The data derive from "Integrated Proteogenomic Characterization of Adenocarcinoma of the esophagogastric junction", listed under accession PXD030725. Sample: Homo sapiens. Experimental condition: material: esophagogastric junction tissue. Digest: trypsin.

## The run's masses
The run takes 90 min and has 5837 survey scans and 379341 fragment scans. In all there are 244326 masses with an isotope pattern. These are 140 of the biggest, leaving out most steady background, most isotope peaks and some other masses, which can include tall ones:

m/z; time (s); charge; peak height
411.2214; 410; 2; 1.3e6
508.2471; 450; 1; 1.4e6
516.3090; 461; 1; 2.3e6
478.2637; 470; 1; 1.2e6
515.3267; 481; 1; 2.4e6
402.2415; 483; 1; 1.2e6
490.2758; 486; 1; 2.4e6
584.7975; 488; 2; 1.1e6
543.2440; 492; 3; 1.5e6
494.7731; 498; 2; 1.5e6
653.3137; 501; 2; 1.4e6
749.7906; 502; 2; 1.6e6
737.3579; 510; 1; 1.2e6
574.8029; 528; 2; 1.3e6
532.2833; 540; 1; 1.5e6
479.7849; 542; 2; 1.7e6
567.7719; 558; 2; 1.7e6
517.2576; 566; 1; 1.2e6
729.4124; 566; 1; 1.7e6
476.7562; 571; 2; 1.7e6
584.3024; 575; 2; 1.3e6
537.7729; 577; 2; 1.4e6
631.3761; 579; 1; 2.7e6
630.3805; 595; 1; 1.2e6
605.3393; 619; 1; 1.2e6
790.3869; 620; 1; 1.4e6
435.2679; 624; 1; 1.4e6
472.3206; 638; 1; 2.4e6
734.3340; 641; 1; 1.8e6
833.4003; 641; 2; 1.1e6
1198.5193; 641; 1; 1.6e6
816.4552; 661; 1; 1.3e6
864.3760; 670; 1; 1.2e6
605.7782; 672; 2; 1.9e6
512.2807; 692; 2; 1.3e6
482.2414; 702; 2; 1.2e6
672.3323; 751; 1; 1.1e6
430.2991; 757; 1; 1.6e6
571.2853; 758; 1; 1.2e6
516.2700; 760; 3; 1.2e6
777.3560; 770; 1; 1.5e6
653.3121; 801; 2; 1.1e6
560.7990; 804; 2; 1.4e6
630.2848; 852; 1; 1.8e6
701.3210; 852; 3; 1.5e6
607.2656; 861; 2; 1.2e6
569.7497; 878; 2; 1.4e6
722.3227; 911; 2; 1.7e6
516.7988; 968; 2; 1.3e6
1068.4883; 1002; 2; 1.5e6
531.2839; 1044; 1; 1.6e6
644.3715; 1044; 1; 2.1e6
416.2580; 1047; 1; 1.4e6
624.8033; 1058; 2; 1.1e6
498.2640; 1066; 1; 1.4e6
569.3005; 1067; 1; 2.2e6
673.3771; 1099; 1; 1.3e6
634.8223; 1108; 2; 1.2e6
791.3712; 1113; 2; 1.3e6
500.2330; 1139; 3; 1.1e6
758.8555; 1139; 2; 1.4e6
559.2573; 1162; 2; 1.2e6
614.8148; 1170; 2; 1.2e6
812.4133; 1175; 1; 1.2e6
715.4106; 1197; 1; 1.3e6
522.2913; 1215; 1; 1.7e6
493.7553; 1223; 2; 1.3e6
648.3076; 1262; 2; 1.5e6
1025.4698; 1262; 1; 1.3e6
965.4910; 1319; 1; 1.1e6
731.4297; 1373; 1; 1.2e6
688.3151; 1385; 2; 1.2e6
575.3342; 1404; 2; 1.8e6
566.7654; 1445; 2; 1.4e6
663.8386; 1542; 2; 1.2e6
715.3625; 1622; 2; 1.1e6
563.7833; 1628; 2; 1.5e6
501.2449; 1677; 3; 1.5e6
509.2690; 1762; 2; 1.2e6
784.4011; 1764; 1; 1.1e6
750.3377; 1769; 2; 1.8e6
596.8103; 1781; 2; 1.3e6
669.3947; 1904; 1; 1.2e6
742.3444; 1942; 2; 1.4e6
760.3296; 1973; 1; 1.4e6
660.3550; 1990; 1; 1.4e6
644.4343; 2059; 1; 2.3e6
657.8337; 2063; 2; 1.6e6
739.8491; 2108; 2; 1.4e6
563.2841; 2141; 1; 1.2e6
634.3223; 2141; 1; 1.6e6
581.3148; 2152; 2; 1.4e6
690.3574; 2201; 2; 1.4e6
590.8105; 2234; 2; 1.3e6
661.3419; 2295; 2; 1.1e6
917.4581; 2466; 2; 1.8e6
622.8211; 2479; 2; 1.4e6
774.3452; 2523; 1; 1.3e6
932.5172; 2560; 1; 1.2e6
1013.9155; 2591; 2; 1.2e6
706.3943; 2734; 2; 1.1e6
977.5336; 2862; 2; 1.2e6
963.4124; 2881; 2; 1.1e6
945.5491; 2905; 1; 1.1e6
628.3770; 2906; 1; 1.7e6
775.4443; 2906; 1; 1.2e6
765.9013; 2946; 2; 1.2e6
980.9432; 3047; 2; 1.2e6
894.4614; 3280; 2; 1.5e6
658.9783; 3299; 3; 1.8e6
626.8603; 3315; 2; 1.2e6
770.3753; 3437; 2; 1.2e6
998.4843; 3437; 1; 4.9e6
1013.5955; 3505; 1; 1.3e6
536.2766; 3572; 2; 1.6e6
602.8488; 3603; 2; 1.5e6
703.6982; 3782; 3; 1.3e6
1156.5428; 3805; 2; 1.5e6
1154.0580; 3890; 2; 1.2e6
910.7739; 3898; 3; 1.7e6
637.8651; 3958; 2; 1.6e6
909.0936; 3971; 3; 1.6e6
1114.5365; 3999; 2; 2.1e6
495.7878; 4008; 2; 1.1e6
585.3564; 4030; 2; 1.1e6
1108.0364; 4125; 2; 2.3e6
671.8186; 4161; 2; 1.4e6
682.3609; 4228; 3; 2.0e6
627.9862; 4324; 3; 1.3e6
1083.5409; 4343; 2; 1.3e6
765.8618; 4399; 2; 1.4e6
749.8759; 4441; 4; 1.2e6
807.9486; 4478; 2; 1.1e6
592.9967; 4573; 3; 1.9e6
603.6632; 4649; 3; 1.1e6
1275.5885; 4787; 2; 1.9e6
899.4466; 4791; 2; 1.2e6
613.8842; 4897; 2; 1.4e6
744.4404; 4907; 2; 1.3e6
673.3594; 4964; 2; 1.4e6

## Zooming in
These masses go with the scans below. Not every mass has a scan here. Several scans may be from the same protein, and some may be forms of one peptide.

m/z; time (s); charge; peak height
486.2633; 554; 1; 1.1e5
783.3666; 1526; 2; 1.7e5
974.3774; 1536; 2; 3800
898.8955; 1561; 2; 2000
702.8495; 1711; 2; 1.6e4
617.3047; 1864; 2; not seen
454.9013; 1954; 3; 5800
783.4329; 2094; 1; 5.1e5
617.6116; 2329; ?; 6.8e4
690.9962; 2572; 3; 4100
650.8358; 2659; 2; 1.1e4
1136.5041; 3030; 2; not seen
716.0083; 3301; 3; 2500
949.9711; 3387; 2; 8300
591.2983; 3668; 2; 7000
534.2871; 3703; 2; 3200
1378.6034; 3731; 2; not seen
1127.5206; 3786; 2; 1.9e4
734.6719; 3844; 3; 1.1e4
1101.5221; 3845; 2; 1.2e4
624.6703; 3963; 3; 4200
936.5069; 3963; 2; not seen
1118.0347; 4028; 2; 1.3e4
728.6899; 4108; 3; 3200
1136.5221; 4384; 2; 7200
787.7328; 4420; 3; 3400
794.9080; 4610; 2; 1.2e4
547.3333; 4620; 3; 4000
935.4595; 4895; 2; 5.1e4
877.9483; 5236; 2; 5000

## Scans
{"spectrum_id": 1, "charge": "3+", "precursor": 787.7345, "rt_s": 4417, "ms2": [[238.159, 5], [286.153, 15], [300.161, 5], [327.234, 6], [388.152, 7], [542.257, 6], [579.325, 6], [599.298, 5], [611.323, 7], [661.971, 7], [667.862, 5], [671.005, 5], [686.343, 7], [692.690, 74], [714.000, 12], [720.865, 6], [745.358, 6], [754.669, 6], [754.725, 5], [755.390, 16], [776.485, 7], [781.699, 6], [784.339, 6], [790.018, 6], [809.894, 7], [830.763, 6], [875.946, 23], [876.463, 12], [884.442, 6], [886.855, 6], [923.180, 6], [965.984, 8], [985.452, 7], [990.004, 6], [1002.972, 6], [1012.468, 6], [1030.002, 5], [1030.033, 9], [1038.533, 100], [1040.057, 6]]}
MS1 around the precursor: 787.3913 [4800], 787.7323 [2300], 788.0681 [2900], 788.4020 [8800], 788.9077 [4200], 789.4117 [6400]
Peaks accounted for: 286.15 -> b2 | 611.32 -> b5 | 692.69 -> y19^3 | 720.87 -> y13^2 | 875.95 -> y16^2 | 990.00 -> y18^2 | 1030.00 -> y19-NH3^2 | 1038.53 -> y19^2
ID: VWPDLPNVIVDGSLDHETQVK (60%)

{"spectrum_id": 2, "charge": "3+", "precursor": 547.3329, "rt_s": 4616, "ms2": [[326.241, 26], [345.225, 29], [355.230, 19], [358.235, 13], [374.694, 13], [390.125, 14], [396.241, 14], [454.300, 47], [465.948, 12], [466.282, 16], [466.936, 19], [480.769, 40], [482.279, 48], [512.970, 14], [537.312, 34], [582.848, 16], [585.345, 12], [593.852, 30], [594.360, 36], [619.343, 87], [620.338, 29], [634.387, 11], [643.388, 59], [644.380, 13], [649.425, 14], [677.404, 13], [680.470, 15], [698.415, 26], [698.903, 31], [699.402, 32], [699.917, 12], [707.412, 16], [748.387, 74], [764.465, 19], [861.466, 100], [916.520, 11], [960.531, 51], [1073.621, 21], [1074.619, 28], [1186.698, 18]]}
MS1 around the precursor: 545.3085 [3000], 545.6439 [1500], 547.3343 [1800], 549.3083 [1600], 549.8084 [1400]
Peaks accounted for: 326.24 -> internal VLI | 345.23 -> y3 | 355.23 -> b3 | 374.69 -> y6^2 | 454.30 -> b4 | 480.77 -> y8^2 | 482.28 -> y4 | 537.31 -> y9^2 | 585.35 -> y10-NH3^2 | 593.85 -> y10^2 | 619.34 -> y5 | 634.39 -> y11-H2O^2 | 643.39 -> y11^2 | 680.47 -> b6 | 698.42 -> y12-H2O^2 | 698.90 -> y12-NH3^2 | 699.40 -> y12-NH3^2 13C | 707.41 -> y12^2 | 748.39 -> y6 | 861.47 -> y7 | 960.53 -> y8 | 1073.62 -> y9 | 1186.70 -> y10
ID: LLQVLIVLEHHLGR (99%)

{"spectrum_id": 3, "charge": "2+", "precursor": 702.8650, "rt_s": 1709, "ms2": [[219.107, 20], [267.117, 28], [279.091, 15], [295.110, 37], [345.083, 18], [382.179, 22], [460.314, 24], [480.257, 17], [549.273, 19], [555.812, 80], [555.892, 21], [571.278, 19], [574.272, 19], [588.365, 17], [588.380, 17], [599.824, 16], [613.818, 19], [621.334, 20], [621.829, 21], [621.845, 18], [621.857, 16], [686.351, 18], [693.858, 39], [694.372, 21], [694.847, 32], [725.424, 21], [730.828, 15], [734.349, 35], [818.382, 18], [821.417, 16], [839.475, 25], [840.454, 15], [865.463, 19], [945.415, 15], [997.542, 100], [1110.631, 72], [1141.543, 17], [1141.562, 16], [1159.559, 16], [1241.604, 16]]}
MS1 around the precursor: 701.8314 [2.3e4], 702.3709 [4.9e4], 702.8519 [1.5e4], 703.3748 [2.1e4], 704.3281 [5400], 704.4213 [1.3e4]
Peaks accounted for: 267.12 -> a2 | 295.11 -> b2 | 460.31 -> y4 | 480.26 -> internal HQLT | 555.81 -> y10^2 | 571.28 -> b10-H2O^2 | 588.37 -> y5 | 621.33 -> y11^2 | 693.86 -> parent-H2O^2 | 725.42 -> y6 | 839.48 -> y7 | 945.42 -> b8 | 997.54 -> y9 | 1110.63 -> y10 | 1141.54 -> b10-H2O | 1159.56 -> b10 | 1241.60 -> b11-NH3
ID: YMLGTNHQLTVK (99%)

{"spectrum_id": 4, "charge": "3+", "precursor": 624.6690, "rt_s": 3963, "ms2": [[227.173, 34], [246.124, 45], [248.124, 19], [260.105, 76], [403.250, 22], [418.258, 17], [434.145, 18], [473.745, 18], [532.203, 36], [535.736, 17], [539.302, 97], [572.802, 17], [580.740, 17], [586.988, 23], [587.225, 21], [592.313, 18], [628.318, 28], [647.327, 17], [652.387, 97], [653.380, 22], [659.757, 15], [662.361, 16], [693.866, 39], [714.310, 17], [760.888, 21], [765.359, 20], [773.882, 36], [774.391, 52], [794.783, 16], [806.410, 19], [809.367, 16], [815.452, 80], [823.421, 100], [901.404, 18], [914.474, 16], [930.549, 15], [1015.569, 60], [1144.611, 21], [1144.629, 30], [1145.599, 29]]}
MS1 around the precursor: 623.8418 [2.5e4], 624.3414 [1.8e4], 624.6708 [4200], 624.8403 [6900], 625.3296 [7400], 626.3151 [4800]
Peaks accounted for: 227.17 -> b2 | 260.11 -> internal VC(+57.02) | 532.20 -> internal C(+57.02)LEE | 539.30 -> y4 | 572.80 -> y9^2 | 628.32 -> y10-H2O^2 | 652.39 -> y5 | 693.87 -> y11^2 | 773.88 -> y12^2 | 815.45 -> y6 | 823.42 -> y13^2 | 1015.57 -> y8 | 1144.61 -> y9
ID: LIVC(+57.02)LEESLYIHNIR (99%)

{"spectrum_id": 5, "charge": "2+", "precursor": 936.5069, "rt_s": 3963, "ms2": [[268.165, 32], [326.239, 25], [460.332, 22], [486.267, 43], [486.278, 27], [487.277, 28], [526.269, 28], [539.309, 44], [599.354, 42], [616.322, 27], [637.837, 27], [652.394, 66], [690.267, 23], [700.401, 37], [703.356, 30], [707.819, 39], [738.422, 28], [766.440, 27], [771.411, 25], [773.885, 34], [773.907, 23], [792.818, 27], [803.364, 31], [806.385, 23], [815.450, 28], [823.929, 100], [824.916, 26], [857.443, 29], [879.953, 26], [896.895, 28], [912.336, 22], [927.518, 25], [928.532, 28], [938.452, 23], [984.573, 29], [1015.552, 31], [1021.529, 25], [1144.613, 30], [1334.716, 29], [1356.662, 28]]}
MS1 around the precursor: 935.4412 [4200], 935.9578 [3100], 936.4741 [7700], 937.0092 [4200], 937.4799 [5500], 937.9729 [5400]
Same neutral mass as scan 4, in a different charge state and at about the same time. Shared peaks include scan 4's y4, y5, y6, y8, y9 and y12^2.
Peaks accounted for: 326.24 -> b3 | 486.28 -> b4 | 539.31 -> y4 | 599.35 -> b5 | 652.39 -> y5 | 773.89 -> y12^2 | 815.45 -> y6 | 857.44 -> b7 | 879.95 -> y14^2 | 927.52 -> parent-H2O^2 | 928.53 -> y7 | 1015.55 -> y8 | 1144.61 -> y9
ID: LIVC(+57.02)LEESLYIHNIR (99%)

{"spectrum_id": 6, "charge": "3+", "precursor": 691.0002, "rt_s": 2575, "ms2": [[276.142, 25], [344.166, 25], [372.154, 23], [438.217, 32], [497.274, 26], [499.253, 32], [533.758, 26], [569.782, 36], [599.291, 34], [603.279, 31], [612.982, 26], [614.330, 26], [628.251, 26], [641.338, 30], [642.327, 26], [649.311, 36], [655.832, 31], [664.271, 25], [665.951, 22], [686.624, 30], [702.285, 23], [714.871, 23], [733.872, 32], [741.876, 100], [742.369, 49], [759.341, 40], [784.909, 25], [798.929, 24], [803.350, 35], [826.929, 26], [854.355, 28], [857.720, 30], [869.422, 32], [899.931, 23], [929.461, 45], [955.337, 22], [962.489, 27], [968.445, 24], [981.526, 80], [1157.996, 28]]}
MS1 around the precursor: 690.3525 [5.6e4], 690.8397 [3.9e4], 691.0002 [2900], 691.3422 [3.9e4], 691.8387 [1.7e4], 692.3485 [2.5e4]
Peaks accounted for: 628.25 -> b7-H2O | 641.34 -> y5 | 741.88 -> y14^2 | 759.34 -> b8 | 826.93 -> y16^2 | 962.49 -> y8-H2O
ID: SEDSGIGLSASSPELSEHLR (60%)

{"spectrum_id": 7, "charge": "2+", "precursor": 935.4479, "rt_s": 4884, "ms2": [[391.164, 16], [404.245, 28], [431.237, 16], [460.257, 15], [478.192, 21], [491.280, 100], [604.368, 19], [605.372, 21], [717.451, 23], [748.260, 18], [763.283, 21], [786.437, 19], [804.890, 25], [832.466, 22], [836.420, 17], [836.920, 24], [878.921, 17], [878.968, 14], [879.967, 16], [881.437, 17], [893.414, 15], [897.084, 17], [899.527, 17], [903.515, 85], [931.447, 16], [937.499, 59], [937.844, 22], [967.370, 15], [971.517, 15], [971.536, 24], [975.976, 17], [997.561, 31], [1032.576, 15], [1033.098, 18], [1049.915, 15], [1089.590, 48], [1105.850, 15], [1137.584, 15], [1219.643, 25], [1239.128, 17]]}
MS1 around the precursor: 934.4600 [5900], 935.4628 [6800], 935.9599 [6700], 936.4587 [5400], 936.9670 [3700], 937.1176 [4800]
Peaks accounted for: 391.16 -> b3 | 404.25 -> y4 | 478.19 -> b4 | 491.28 -> y5 | 604.37 -> y6 | 717.45 -> y7 | 763.28 -> b7-H2O | 804.89 -> y15^2 | 832.47 -> y8 | 903.52 -> y9 | 967.37 -> b8 | 1089.59 -> y10
ID: NFESSSEWADLISSLGK (99%)

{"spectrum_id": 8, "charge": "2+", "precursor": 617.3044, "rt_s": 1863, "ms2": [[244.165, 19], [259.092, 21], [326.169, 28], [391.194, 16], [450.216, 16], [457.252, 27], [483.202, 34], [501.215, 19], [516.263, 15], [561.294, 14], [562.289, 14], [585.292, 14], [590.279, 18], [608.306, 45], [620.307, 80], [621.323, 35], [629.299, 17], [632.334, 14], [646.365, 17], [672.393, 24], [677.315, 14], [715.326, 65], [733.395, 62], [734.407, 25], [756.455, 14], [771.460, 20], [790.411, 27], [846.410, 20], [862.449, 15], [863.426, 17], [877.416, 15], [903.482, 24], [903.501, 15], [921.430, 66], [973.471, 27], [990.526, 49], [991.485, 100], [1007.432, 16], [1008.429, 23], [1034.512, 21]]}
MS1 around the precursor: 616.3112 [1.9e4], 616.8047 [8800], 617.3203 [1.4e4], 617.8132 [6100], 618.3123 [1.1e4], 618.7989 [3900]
Peaks accounted for: 457.25 -> y4 | 483.20 -> b4-H2O | 501.22 -> b4 | 608.31 -> parent-H2O^2 | 620.31 -> y5 | 733.40 -> y6 | 862.45 -> y7 | 973.47 -> y8-H2O | 991.49 -> y8
ID: EIEELYANPR (99%)

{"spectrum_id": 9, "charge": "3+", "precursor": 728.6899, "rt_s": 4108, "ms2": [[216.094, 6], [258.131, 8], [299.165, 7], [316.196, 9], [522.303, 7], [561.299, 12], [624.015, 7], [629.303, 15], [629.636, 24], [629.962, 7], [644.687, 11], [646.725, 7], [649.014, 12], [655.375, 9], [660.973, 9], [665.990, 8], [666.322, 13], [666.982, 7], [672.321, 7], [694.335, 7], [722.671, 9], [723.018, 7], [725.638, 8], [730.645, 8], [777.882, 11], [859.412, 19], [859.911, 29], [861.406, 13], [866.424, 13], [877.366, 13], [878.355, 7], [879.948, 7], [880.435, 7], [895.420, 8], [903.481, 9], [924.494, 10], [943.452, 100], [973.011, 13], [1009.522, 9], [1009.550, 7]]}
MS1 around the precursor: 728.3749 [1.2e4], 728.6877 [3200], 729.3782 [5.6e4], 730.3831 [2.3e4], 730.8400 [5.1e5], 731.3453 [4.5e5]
Peaks accounted for: 655.38 -> y6 | 672.32 -> b13^2 | 723.02 -> parent-NH3^3 | 777.88 -> y14^2 | 859.41 -> y15^2 | 859.91 -> y15^2 13C | 943.45 -> y17^2 | 1009.55 -> y9
ID: GLQPAYGYGMHPAWVSLVTH (90%)

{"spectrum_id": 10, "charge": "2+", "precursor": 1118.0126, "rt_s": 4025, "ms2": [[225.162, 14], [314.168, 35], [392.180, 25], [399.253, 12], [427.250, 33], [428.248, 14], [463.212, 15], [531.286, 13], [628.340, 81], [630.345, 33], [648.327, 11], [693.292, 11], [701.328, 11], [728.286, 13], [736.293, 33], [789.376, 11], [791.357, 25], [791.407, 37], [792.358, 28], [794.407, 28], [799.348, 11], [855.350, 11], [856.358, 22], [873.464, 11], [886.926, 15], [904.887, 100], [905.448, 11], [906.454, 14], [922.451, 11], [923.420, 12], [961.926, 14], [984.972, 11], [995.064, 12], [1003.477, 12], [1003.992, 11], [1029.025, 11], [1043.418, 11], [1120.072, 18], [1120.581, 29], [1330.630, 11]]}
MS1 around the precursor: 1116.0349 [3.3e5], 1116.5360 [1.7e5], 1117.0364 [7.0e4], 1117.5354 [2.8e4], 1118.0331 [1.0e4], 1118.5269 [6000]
Peaks accounted for: 314.17 -> b3 | 392.18 -> internal IDY | 427.25 -> b4 | 728.29 -> y6 | 856.36 -> y14^2 | 904.89 -> y15^2 | 1043.42 -> y9
ID: LAEIPYDVQYSDIDYMDGK (90%)

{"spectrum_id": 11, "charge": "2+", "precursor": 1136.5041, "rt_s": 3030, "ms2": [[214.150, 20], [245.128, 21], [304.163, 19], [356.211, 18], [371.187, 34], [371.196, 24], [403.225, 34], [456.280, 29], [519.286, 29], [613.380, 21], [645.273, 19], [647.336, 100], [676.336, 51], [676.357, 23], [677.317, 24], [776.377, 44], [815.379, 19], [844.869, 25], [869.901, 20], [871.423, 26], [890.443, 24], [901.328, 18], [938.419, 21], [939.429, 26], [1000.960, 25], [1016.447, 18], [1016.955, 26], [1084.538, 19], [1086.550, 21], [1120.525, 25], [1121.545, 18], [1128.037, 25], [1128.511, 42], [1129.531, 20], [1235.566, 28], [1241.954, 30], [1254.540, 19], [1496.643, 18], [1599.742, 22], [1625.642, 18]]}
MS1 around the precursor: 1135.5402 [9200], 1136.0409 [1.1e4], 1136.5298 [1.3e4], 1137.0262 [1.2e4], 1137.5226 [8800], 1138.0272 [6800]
Peaks accounted for: 304.16 -> y2 | 371.20 -> b3 | 403.23 -> y3 | 647.34 -> b5 | 676.34 -> y5 | 776.38 -> b6 | 890.44 -> y7 | 1120.53 -> y9 | 1235.57 -> y10 | 1496.64 -> y12
ID: LEQIYEC(+57.02)TDTEDVC(+57.02)IVER (99%)

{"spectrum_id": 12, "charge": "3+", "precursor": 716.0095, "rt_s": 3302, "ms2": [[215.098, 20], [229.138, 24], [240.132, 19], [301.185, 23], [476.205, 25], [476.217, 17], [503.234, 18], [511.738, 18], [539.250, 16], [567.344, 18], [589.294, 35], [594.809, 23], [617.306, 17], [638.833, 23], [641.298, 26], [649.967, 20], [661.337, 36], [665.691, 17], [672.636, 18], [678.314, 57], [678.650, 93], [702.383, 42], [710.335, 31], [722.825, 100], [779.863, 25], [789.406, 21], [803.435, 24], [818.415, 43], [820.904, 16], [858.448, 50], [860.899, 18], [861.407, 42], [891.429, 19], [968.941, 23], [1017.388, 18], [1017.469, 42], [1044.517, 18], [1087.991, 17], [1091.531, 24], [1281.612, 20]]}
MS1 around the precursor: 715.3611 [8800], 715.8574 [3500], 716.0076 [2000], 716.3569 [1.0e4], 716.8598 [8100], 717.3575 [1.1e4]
Peaks accounted for: 539.25 -> y9^2 | 589.29 -> b5 | 641.30 -> y11^2 | 661.34 -> y5 | 678.31 -> y17^3 | 678.65 -> y17^3 13C | 702.38 -> b6 | 710.34 -> parent-NH3^3 | 722.83 -> y12^2 | 860.90 -> y14^2 | 891.43 -> y7
ID: LPSQYIYGFGETEHTTFR (90%)

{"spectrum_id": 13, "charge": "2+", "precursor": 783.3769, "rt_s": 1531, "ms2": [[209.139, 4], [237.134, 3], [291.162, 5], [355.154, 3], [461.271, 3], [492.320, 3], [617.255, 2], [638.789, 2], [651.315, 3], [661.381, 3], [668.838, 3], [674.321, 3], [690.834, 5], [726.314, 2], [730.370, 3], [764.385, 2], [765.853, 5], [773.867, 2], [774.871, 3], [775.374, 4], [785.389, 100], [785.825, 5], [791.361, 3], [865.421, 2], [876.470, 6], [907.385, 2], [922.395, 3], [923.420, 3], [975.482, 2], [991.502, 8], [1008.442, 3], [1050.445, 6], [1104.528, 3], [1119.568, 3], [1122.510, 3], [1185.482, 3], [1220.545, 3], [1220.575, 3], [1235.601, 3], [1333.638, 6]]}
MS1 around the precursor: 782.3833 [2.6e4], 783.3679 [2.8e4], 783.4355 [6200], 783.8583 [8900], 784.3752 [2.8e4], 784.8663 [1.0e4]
Peaks accounted for: 291.16 -> y3 | 461.27 -> y5 | 661.38 -> y7 | 690.83 -> y13^2 | 774.87 -> parent-NH3^2 | 775.37 -> parent-NH3^2 13C | 876.47 -> y9 | 991.50 -> y10 | 1119.57 -> y11
ID: ANFNQDNTSLAVGSK (99%)

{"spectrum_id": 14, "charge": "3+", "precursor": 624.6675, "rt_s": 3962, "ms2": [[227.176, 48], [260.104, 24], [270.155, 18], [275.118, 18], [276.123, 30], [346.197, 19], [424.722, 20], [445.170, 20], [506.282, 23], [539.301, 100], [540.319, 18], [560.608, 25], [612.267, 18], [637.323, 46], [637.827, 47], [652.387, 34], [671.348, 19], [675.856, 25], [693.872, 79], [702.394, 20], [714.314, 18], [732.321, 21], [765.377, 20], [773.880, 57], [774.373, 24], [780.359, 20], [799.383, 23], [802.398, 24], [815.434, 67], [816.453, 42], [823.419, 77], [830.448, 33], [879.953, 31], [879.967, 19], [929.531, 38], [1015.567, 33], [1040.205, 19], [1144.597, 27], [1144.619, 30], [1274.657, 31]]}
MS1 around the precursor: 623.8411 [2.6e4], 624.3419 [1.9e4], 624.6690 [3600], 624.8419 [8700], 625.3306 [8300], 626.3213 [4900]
The same precursor as scan 4 and at about the same time. Shared peaks include that scan's b2, y4, y5, y8, y9, y11^2, y12^2 and y13^2.
Peaks accounted for: 227.18 -> b2 | 260.10 -> internal VC(+57.02) | 270.16 -> y4^2 | 539.30 -> y4 | 637.32 -> y10^2 | 637.83 -> y10^2 13C | 652.39 -> y5 | 693.87 -> y11^2 | 765.38 -> y12-NH3^2 | 773.88 -> y12^2 | 823.42 -> y13^2 | 879.97 -> y14^2 | 1015.57 -> y8 | 1144.62 -> y9
ID: LIVC(+57.02)LEESLYIHNIR (99%)

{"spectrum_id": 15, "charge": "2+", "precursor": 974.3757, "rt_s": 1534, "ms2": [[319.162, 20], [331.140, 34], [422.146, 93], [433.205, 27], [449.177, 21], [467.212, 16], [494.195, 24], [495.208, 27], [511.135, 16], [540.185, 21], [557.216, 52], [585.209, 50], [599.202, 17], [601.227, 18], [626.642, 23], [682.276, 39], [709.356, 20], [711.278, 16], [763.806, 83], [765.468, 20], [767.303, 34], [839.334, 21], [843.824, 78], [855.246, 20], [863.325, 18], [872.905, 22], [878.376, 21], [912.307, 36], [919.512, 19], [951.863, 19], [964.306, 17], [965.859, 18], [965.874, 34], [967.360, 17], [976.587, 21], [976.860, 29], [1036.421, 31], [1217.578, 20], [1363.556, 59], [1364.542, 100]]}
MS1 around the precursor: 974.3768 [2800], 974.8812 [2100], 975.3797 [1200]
Peaks accounted for: 422.15 -> b3 | 557.22 -> a4 | 585.21 -> b4 | 682.28 -> b5 | 763.81 -> y13^2 | 767.30 -> y6 | 843.82 -> y14^2 | 912.31 -> b7 | 965.86 -> parent-NH3^2 | 1036.42 -> y9 | 1363.56 -> y12
ID: FNC(+57.02)YPDDPTASEESC(+57.02)R (90%)

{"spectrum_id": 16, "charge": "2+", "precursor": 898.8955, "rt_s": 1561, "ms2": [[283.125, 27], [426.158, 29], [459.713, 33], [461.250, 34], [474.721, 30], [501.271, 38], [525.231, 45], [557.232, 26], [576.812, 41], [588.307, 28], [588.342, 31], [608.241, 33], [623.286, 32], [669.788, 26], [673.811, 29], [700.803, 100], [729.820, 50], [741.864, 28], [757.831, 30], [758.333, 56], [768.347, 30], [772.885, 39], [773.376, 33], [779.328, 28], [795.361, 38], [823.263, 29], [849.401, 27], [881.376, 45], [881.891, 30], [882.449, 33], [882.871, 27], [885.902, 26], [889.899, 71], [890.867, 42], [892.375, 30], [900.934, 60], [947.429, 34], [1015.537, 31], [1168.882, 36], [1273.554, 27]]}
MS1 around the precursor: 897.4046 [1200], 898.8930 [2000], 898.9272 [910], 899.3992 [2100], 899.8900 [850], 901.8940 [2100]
Peaks accounted for: 461.25 -> y4 | 889.90 -> parent-H2O^2
ID: WYDYSTGTSSTSTGQR (60%)

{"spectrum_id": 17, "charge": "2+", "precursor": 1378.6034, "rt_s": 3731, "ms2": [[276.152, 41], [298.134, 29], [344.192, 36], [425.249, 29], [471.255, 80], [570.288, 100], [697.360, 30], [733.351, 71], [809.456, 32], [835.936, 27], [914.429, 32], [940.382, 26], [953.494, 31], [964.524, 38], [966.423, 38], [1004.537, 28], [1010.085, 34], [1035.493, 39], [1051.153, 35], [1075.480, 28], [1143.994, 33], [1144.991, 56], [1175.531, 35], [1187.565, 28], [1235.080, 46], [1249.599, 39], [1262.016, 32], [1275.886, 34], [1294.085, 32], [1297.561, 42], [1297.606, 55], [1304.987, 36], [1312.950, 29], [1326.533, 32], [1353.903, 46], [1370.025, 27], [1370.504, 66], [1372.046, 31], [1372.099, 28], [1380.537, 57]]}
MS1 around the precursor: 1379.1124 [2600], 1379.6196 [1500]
Peaks accounted for: 276.15 -> y2 | 471.26 -> b5 | 570.29 -> y4 | 697.36 -> b7 | 733.35 -> y5 | 1035.49 -> y8 | 1297.61 -> b13-NH3
ID: GNTVVPESEISNSYEDQSSYFFEK (90%)

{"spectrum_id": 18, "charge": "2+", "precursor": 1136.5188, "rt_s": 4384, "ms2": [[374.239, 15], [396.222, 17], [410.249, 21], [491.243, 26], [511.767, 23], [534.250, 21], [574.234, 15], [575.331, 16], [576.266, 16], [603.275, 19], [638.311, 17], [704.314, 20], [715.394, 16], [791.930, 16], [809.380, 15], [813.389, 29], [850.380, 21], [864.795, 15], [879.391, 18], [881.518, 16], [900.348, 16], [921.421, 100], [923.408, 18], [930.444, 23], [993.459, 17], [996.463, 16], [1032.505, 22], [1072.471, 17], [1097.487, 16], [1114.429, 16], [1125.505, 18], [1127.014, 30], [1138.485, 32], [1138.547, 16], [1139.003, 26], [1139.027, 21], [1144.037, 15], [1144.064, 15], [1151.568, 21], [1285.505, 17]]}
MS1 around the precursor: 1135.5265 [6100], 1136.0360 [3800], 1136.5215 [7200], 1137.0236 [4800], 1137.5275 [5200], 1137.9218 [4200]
Peaks accounted for: 491.24 -> y4 | 534.25 -> b5 | 603.28 -> b6-H2O | 638.31 -> y5 | 704.31 -> y13-NH3^2 | 921.42 -> y8
ID: TVFADSNIDSVMAPDAFVC(+57.02)GR (60%)

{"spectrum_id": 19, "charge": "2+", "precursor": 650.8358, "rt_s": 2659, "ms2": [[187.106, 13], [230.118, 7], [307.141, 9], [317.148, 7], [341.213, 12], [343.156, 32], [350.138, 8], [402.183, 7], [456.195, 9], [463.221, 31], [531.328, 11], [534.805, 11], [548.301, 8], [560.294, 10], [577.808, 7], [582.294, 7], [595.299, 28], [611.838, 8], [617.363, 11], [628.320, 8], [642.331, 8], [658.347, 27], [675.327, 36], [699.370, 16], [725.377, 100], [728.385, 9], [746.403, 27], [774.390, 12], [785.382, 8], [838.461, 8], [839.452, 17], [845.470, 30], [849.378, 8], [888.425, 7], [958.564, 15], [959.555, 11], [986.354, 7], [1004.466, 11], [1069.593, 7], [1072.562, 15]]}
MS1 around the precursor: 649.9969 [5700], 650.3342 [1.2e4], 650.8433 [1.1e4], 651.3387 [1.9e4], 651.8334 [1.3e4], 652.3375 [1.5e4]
Peaks accounted for: 307.14 -> y2 | 350.14 -> internal DSF | 463.22 -> b4 | 628.32 -> y5 | 642.33 -> parent-NH3^2 | 725.38 -> y6 | 838.46 -> y7 | 1072.56 -> y9
ID: LDSFLPAHLC(+57.02)K (99%)

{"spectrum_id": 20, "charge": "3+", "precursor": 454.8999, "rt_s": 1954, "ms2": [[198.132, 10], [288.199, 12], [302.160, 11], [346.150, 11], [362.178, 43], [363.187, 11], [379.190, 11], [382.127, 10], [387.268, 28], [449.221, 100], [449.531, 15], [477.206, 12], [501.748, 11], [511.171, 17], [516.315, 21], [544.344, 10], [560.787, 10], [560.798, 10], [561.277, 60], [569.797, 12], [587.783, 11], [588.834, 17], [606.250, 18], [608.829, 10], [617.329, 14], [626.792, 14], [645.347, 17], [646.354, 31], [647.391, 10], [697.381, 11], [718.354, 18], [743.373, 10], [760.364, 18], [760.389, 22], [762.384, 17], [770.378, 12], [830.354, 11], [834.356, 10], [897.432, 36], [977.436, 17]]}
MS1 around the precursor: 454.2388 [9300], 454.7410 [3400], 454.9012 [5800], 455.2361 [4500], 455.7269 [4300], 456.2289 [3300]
Peaks accounted for: 288.20 -> y2 | 302.16 -> b5^2 | 387.27 -> y3 | 449.22 -> y7^2 | 511.17 -> internal HDEE | 516.32 -> y4 | 560.79 -> y9-H2O^2 | 561.28 -> y9-NH3^2 | 569.80 -> y9^2 | 617.33 -> y10-H2O^2 | 645.35 -> y5 | 718.35 -> b6 | 760.39 -> y6 | 830.35 -> b7-NH3 | 897.43 -> y7
ID: (-18.01)-ELQIHDEEVLR (35%)

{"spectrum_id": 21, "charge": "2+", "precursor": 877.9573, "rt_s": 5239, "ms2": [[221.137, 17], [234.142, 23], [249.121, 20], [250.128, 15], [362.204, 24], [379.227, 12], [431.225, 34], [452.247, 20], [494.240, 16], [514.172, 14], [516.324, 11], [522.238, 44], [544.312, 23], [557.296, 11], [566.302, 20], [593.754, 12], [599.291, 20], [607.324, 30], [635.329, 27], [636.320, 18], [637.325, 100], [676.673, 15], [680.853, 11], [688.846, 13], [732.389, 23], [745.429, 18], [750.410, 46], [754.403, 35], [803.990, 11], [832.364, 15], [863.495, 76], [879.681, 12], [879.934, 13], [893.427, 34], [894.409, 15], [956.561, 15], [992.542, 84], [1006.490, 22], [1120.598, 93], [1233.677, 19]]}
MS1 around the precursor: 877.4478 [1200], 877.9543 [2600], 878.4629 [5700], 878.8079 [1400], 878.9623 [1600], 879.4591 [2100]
Peaks accounted for: 234.14 -> y2 | 249.12 -> b2 | 362.20 -> b3 | 452.25 -> y4 | 494.24 -> a4 | 522.24 -> b4 | 607.32 -> a5 | 635.33 -> b5 | 637.33 -> y6 | 688.85 -> y12-NH3^2 | 732.39 -> y7-H2O | 750.41 -> y7 | 863.50 -> y8 | 992.54 -> y9 | 1120.60 -> y10 | 1233.68 -> y11
ID: TFLC(+57.02)IQELIANFASK (99%)

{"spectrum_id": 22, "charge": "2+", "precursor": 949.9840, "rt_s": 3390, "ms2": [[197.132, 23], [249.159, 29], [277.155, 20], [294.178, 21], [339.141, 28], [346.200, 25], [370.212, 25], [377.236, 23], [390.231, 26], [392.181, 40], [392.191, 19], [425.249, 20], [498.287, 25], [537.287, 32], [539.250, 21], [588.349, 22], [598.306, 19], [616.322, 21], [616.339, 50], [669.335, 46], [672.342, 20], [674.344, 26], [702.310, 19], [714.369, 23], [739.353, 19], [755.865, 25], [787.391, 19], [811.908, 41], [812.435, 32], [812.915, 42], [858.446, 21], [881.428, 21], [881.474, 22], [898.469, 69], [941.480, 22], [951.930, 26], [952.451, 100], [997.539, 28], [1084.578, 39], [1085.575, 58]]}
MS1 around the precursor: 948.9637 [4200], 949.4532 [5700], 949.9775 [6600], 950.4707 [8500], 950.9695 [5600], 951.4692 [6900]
Peaks accounted for: 249.16 -> a2 | 277.16 -> b2 | 339.14 -> internal SNH | 392.18 -> internal LYD | 539.25 -> internal LYDF | 616.32 -> y11^2 | 811.91 -> y14^2 | 898.47 -> y8 | 997.54 -> y9 | 1084.58 -> y10
ID: YILYDFSVTSNHLQAK (90%)

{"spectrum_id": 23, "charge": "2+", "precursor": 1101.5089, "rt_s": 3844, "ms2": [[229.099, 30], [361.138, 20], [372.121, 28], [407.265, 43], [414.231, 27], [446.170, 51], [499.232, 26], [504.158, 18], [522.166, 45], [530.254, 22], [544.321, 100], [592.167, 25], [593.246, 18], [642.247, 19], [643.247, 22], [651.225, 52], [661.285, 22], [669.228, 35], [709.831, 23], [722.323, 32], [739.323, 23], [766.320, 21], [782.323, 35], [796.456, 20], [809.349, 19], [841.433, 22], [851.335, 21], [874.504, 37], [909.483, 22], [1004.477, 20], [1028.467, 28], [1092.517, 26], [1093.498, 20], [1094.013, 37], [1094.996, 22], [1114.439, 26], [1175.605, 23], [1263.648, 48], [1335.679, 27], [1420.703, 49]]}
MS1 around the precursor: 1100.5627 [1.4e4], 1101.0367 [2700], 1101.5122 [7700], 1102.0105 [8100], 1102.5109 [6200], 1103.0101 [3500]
Peaks accounted for: 407.27 -> y3 | 504.16 -> b5-H2O | 522.17 -> b5 | 544.32 -> y4 | 651.23 -> b6-H2O | 669.23 -> b6 | 782.32 -> b7 | 851.34 -> b8-H2O | 1028.47 -> b19^2 | 1092.52 -> parent-H2O^2 | 1114.44 -> b11 | 1175.61 -> y10 | 1420.70 -> y13
ID: SMDGMFLSASSNTETVHIFK (90%)

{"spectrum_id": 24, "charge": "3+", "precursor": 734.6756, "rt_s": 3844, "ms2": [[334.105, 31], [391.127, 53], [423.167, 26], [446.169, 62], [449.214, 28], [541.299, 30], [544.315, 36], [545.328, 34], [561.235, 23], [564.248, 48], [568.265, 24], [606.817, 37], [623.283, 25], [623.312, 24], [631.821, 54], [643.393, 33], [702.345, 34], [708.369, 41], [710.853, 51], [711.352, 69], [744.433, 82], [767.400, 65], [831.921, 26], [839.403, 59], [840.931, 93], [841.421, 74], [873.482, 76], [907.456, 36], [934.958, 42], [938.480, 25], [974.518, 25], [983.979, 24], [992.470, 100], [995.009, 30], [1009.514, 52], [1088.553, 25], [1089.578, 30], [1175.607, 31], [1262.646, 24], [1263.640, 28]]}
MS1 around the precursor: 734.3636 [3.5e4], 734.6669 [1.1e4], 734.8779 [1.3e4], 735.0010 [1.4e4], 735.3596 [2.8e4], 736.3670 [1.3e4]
Peaks accounted for: 334.11 -> b3 | 391.13 -> b4 | 544.32 -> y4 | 623.31 -> y11-NH3^2 | 631.82 -> y11^2 | 643.39 -> y5 | 702.35 -> y13-NH3^2 | 710.85 -> y13^2 | 711.35 -> y13^2 13C | 744.43 -> y6 | 767.40 -> y14^2 | 831.92 -> y15-H2O^2 | 840.93 -> y15^2 | 873.48 -> y7 | 934.96 -> y17^2 | 974.52 -> y8 | 983.98 -> y18-NH3^2 | 992.47 -> y18^2 | 1088.55 -> y9 | 1175.61 -> y10 | 1262.65 -> y11 | 1263.64 -> y11 13C
ID: SMDGMFLSASSNTETVHIFK (99%)

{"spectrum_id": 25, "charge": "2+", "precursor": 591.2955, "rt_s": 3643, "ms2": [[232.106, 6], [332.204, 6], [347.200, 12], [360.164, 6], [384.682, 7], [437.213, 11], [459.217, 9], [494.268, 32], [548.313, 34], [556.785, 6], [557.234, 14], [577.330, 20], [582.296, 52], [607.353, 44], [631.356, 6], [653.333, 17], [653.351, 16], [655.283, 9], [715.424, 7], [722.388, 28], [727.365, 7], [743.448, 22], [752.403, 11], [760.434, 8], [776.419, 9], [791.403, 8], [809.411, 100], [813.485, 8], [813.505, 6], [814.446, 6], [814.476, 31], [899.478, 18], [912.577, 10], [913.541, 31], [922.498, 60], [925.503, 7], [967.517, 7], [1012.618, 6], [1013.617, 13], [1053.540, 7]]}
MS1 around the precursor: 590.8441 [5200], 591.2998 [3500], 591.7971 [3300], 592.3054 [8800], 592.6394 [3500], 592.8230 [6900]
Peaks accounted for: 347.20 -> y3 | 494.27 -> y4 | 557.23 -> b5-H2O | 582.30 -> parent-H2O^2 | 607.35 -> y5 | 722.39 -> y6 | 791.40 -> y7-H2O | 809.41 -> y7 | 922.50 -> y8 | 1053.54 -> y9
ID: QMLSDLFTAR (99%)

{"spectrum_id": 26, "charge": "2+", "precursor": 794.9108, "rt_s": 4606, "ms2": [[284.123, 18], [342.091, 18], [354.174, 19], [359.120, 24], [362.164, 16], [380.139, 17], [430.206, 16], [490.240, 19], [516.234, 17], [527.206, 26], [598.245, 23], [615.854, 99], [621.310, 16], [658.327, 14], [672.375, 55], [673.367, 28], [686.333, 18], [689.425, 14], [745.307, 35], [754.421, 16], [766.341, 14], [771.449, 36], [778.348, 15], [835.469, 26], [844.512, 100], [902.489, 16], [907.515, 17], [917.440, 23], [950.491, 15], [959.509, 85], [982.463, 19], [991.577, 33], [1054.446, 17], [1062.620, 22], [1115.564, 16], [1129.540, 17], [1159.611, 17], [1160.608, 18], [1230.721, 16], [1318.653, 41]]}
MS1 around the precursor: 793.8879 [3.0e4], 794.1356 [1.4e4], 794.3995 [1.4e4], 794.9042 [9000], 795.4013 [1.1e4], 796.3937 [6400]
Peaks accounted for: 284.12 -> internal DPA | 342.09 -> b3-NH3 | 359.12 -> b3 | 527.21 -> b5 | 598.25 -> b6 | 615.85 -> y12^2 | 673.37 -> y13^2 | 745.31 -> b7 | 844.51 -> y8 | 991.58 -> y9 | 1062.62 -> y10 | 1230.72 -> y12
ID: DQDPAAFGVDSLLLK (90%)
Likely also present: GLEESLGMVAQALNR [z=2] - 672.38 -> y6 | 686.33 -> b7 | 771.45 -> y7 | 902.49 -> y8 | 959.51 -> y9

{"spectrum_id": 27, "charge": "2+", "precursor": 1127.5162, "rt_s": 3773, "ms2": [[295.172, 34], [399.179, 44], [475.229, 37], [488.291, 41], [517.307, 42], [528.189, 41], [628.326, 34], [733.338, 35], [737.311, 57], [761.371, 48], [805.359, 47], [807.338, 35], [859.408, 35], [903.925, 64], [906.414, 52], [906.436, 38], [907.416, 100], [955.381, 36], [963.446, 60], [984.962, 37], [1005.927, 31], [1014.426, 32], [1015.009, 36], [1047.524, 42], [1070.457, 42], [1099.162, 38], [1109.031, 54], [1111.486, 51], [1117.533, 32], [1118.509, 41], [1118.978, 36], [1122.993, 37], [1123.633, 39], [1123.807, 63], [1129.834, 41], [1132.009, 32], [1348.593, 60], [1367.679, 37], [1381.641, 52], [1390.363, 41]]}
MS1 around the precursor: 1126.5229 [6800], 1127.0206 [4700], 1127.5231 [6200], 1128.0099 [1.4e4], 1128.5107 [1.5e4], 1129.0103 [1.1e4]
Peaks accounted for: 517.31 -> y5 | 628.33 -> y6-H2O | 761.37 -> y7 | 807.34 -> b8 | 906.41 -> b9 | 963.45 -> b10 | 1118.51 -> parent-H2O^2 | 1118.98 -> parent-NH3^2 | 1348.59 -> y13
ID: AYTDDLGAVGGAC(+57.02)LEDEASALR (60%)

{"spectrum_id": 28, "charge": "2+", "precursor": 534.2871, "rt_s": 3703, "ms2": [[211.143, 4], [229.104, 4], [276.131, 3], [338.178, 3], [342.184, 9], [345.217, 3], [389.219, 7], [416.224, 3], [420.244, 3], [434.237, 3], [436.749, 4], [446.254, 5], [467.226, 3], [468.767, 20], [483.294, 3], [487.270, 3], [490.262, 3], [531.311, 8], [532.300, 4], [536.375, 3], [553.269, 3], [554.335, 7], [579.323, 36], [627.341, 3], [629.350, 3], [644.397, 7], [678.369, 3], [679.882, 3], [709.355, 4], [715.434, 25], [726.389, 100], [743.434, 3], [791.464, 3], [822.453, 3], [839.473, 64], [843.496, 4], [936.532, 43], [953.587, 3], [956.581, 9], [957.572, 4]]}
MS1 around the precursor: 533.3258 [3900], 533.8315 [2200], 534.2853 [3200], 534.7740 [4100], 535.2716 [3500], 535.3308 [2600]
Peaks accounted for: 211.14 -> internal PL | 229.10 -> b2 | 276.13 -> internal FQ | 338.18 -> y2 | 342.18 -> b3 | 389.22 -> internal LFQ | 420.24 -> y6^2 | 434.24 -> y3-NH3 | 468.77 -> y7^2 | 579.32 -> y4 | 709.36 -> y5-NH3 | 726.39 -> y5 | 822.45 -> y6-NH3 | 839.47 -> y6 | 936.53 -> y7
ID: MPLFQIYR (99%)

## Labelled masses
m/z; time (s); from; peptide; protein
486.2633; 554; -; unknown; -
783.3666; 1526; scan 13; ANFNQDNTSLAVGSK; a variant or close relative of WIPI2
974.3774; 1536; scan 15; FNC(+57.02)YPDDPTASEESC(+57.02)R; MGAM2
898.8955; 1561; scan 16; WYDYSTGTSSTSTGQR (uncertain); MGAM2, if the peptide is right
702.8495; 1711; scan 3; YMLGTNHQLTVK; DOP1B
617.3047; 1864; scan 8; EIEELYANPR; MGAM2
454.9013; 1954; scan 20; (-18.01)-ELQIHDEEVLR (only a guess); FRMD8, if the peptide is right
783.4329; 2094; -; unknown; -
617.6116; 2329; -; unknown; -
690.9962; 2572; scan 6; SEDSGIGLSASSPELSEHLR (uncertain); DOP1B, if the peptide is right
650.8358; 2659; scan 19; LDSFLPAHLC(+57.02)K; FRMD8 (or a close relative)
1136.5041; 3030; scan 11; LEQIYEC(+57.02)TDTEDVC(+57.02)IVER; WIPI2
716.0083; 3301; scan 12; LPSQYIYGFGETEHTTFR; MGAM2
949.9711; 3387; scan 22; YILYDFSVTSNHLQAK; MGAM2
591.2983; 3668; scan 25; QMLSDLFTAR; DOP1B
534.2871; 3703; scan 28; MPLFQIYR; DOP1B
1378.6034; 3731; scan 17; GNTVVPESEISNSYEDQSSYFFEK; DOP1B
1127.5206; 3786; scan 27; AYTDDLGAVGGAC(+57.02)LEDEASALR (uncertain); WIPI2, if the peptide is right
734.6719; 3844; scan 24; SMDGMFLSASSNTETVHIFK; WIPI2
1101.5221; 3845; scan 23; SMDGMFLSASSNTETVHIFK; WIPI2
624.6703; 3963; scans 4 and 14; LIVC(+57.02)LEESLYIHNIR; WIPI2
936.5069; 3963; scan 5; LIVC(+57.02)LEESLYIHNIR; WIPI2
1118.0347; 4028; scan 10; LAEIPYDVQYSDIDYMDGK; MGAM2
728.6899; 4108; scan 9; GLQPAYGYGMHPAWVSLVTH; DOP1B
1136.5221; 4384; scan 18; TVFADSNIDSVMAPDAFVC(+57.02)GR (uncertain); F11, if the peptide is right
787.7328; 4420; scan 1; VWPDLPNVIVDGSLDHETQVK (uncertain); MGAM2, if the peptide is right
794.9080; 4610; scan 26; DQDPAAFGVDSLLLK; MGAM2
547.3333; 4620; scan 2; LLQVLIVLEHHLGR; DOP1B
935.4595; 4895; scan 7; NFESSSEWADLISSLGK; DOP1B
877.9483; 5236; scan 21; TFLC(+57.02)IQELIANFASK; DOP1B

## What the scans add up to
- Scans 2, 3, 7, 9, 17, 21, 25 and 28: 8 peptides of Protein DOP1B (DOP1B, Q9Y3R5). These scans cover residues 27-43, 218-229, 307-330, 626-640, 694-703, 1444-1457, 1506-1525 and 2167-2174 of its 2298 residues. Scan 6 may belong here too.
- Scans 4, 5, 11, 13, 14, 23 and 24: 4 peptides of WD repeat domain phosphoinositide-interacting protein 2 (WIPI2, Q9Y4P8) or of its close relatives. Scan 27 may belong here too.
- Scans 8, 10, 12, 15, 22 and 26: 6 peptides of Probable maltase-glucoamylase 2 (MGAM2, Q2M2H8). These scans cover residues 357-375, 642-656, 819-834, 914-929, 1082-1099 and 1352-1361 of its 2515 residues. Scans 1 and 16 may belong here too.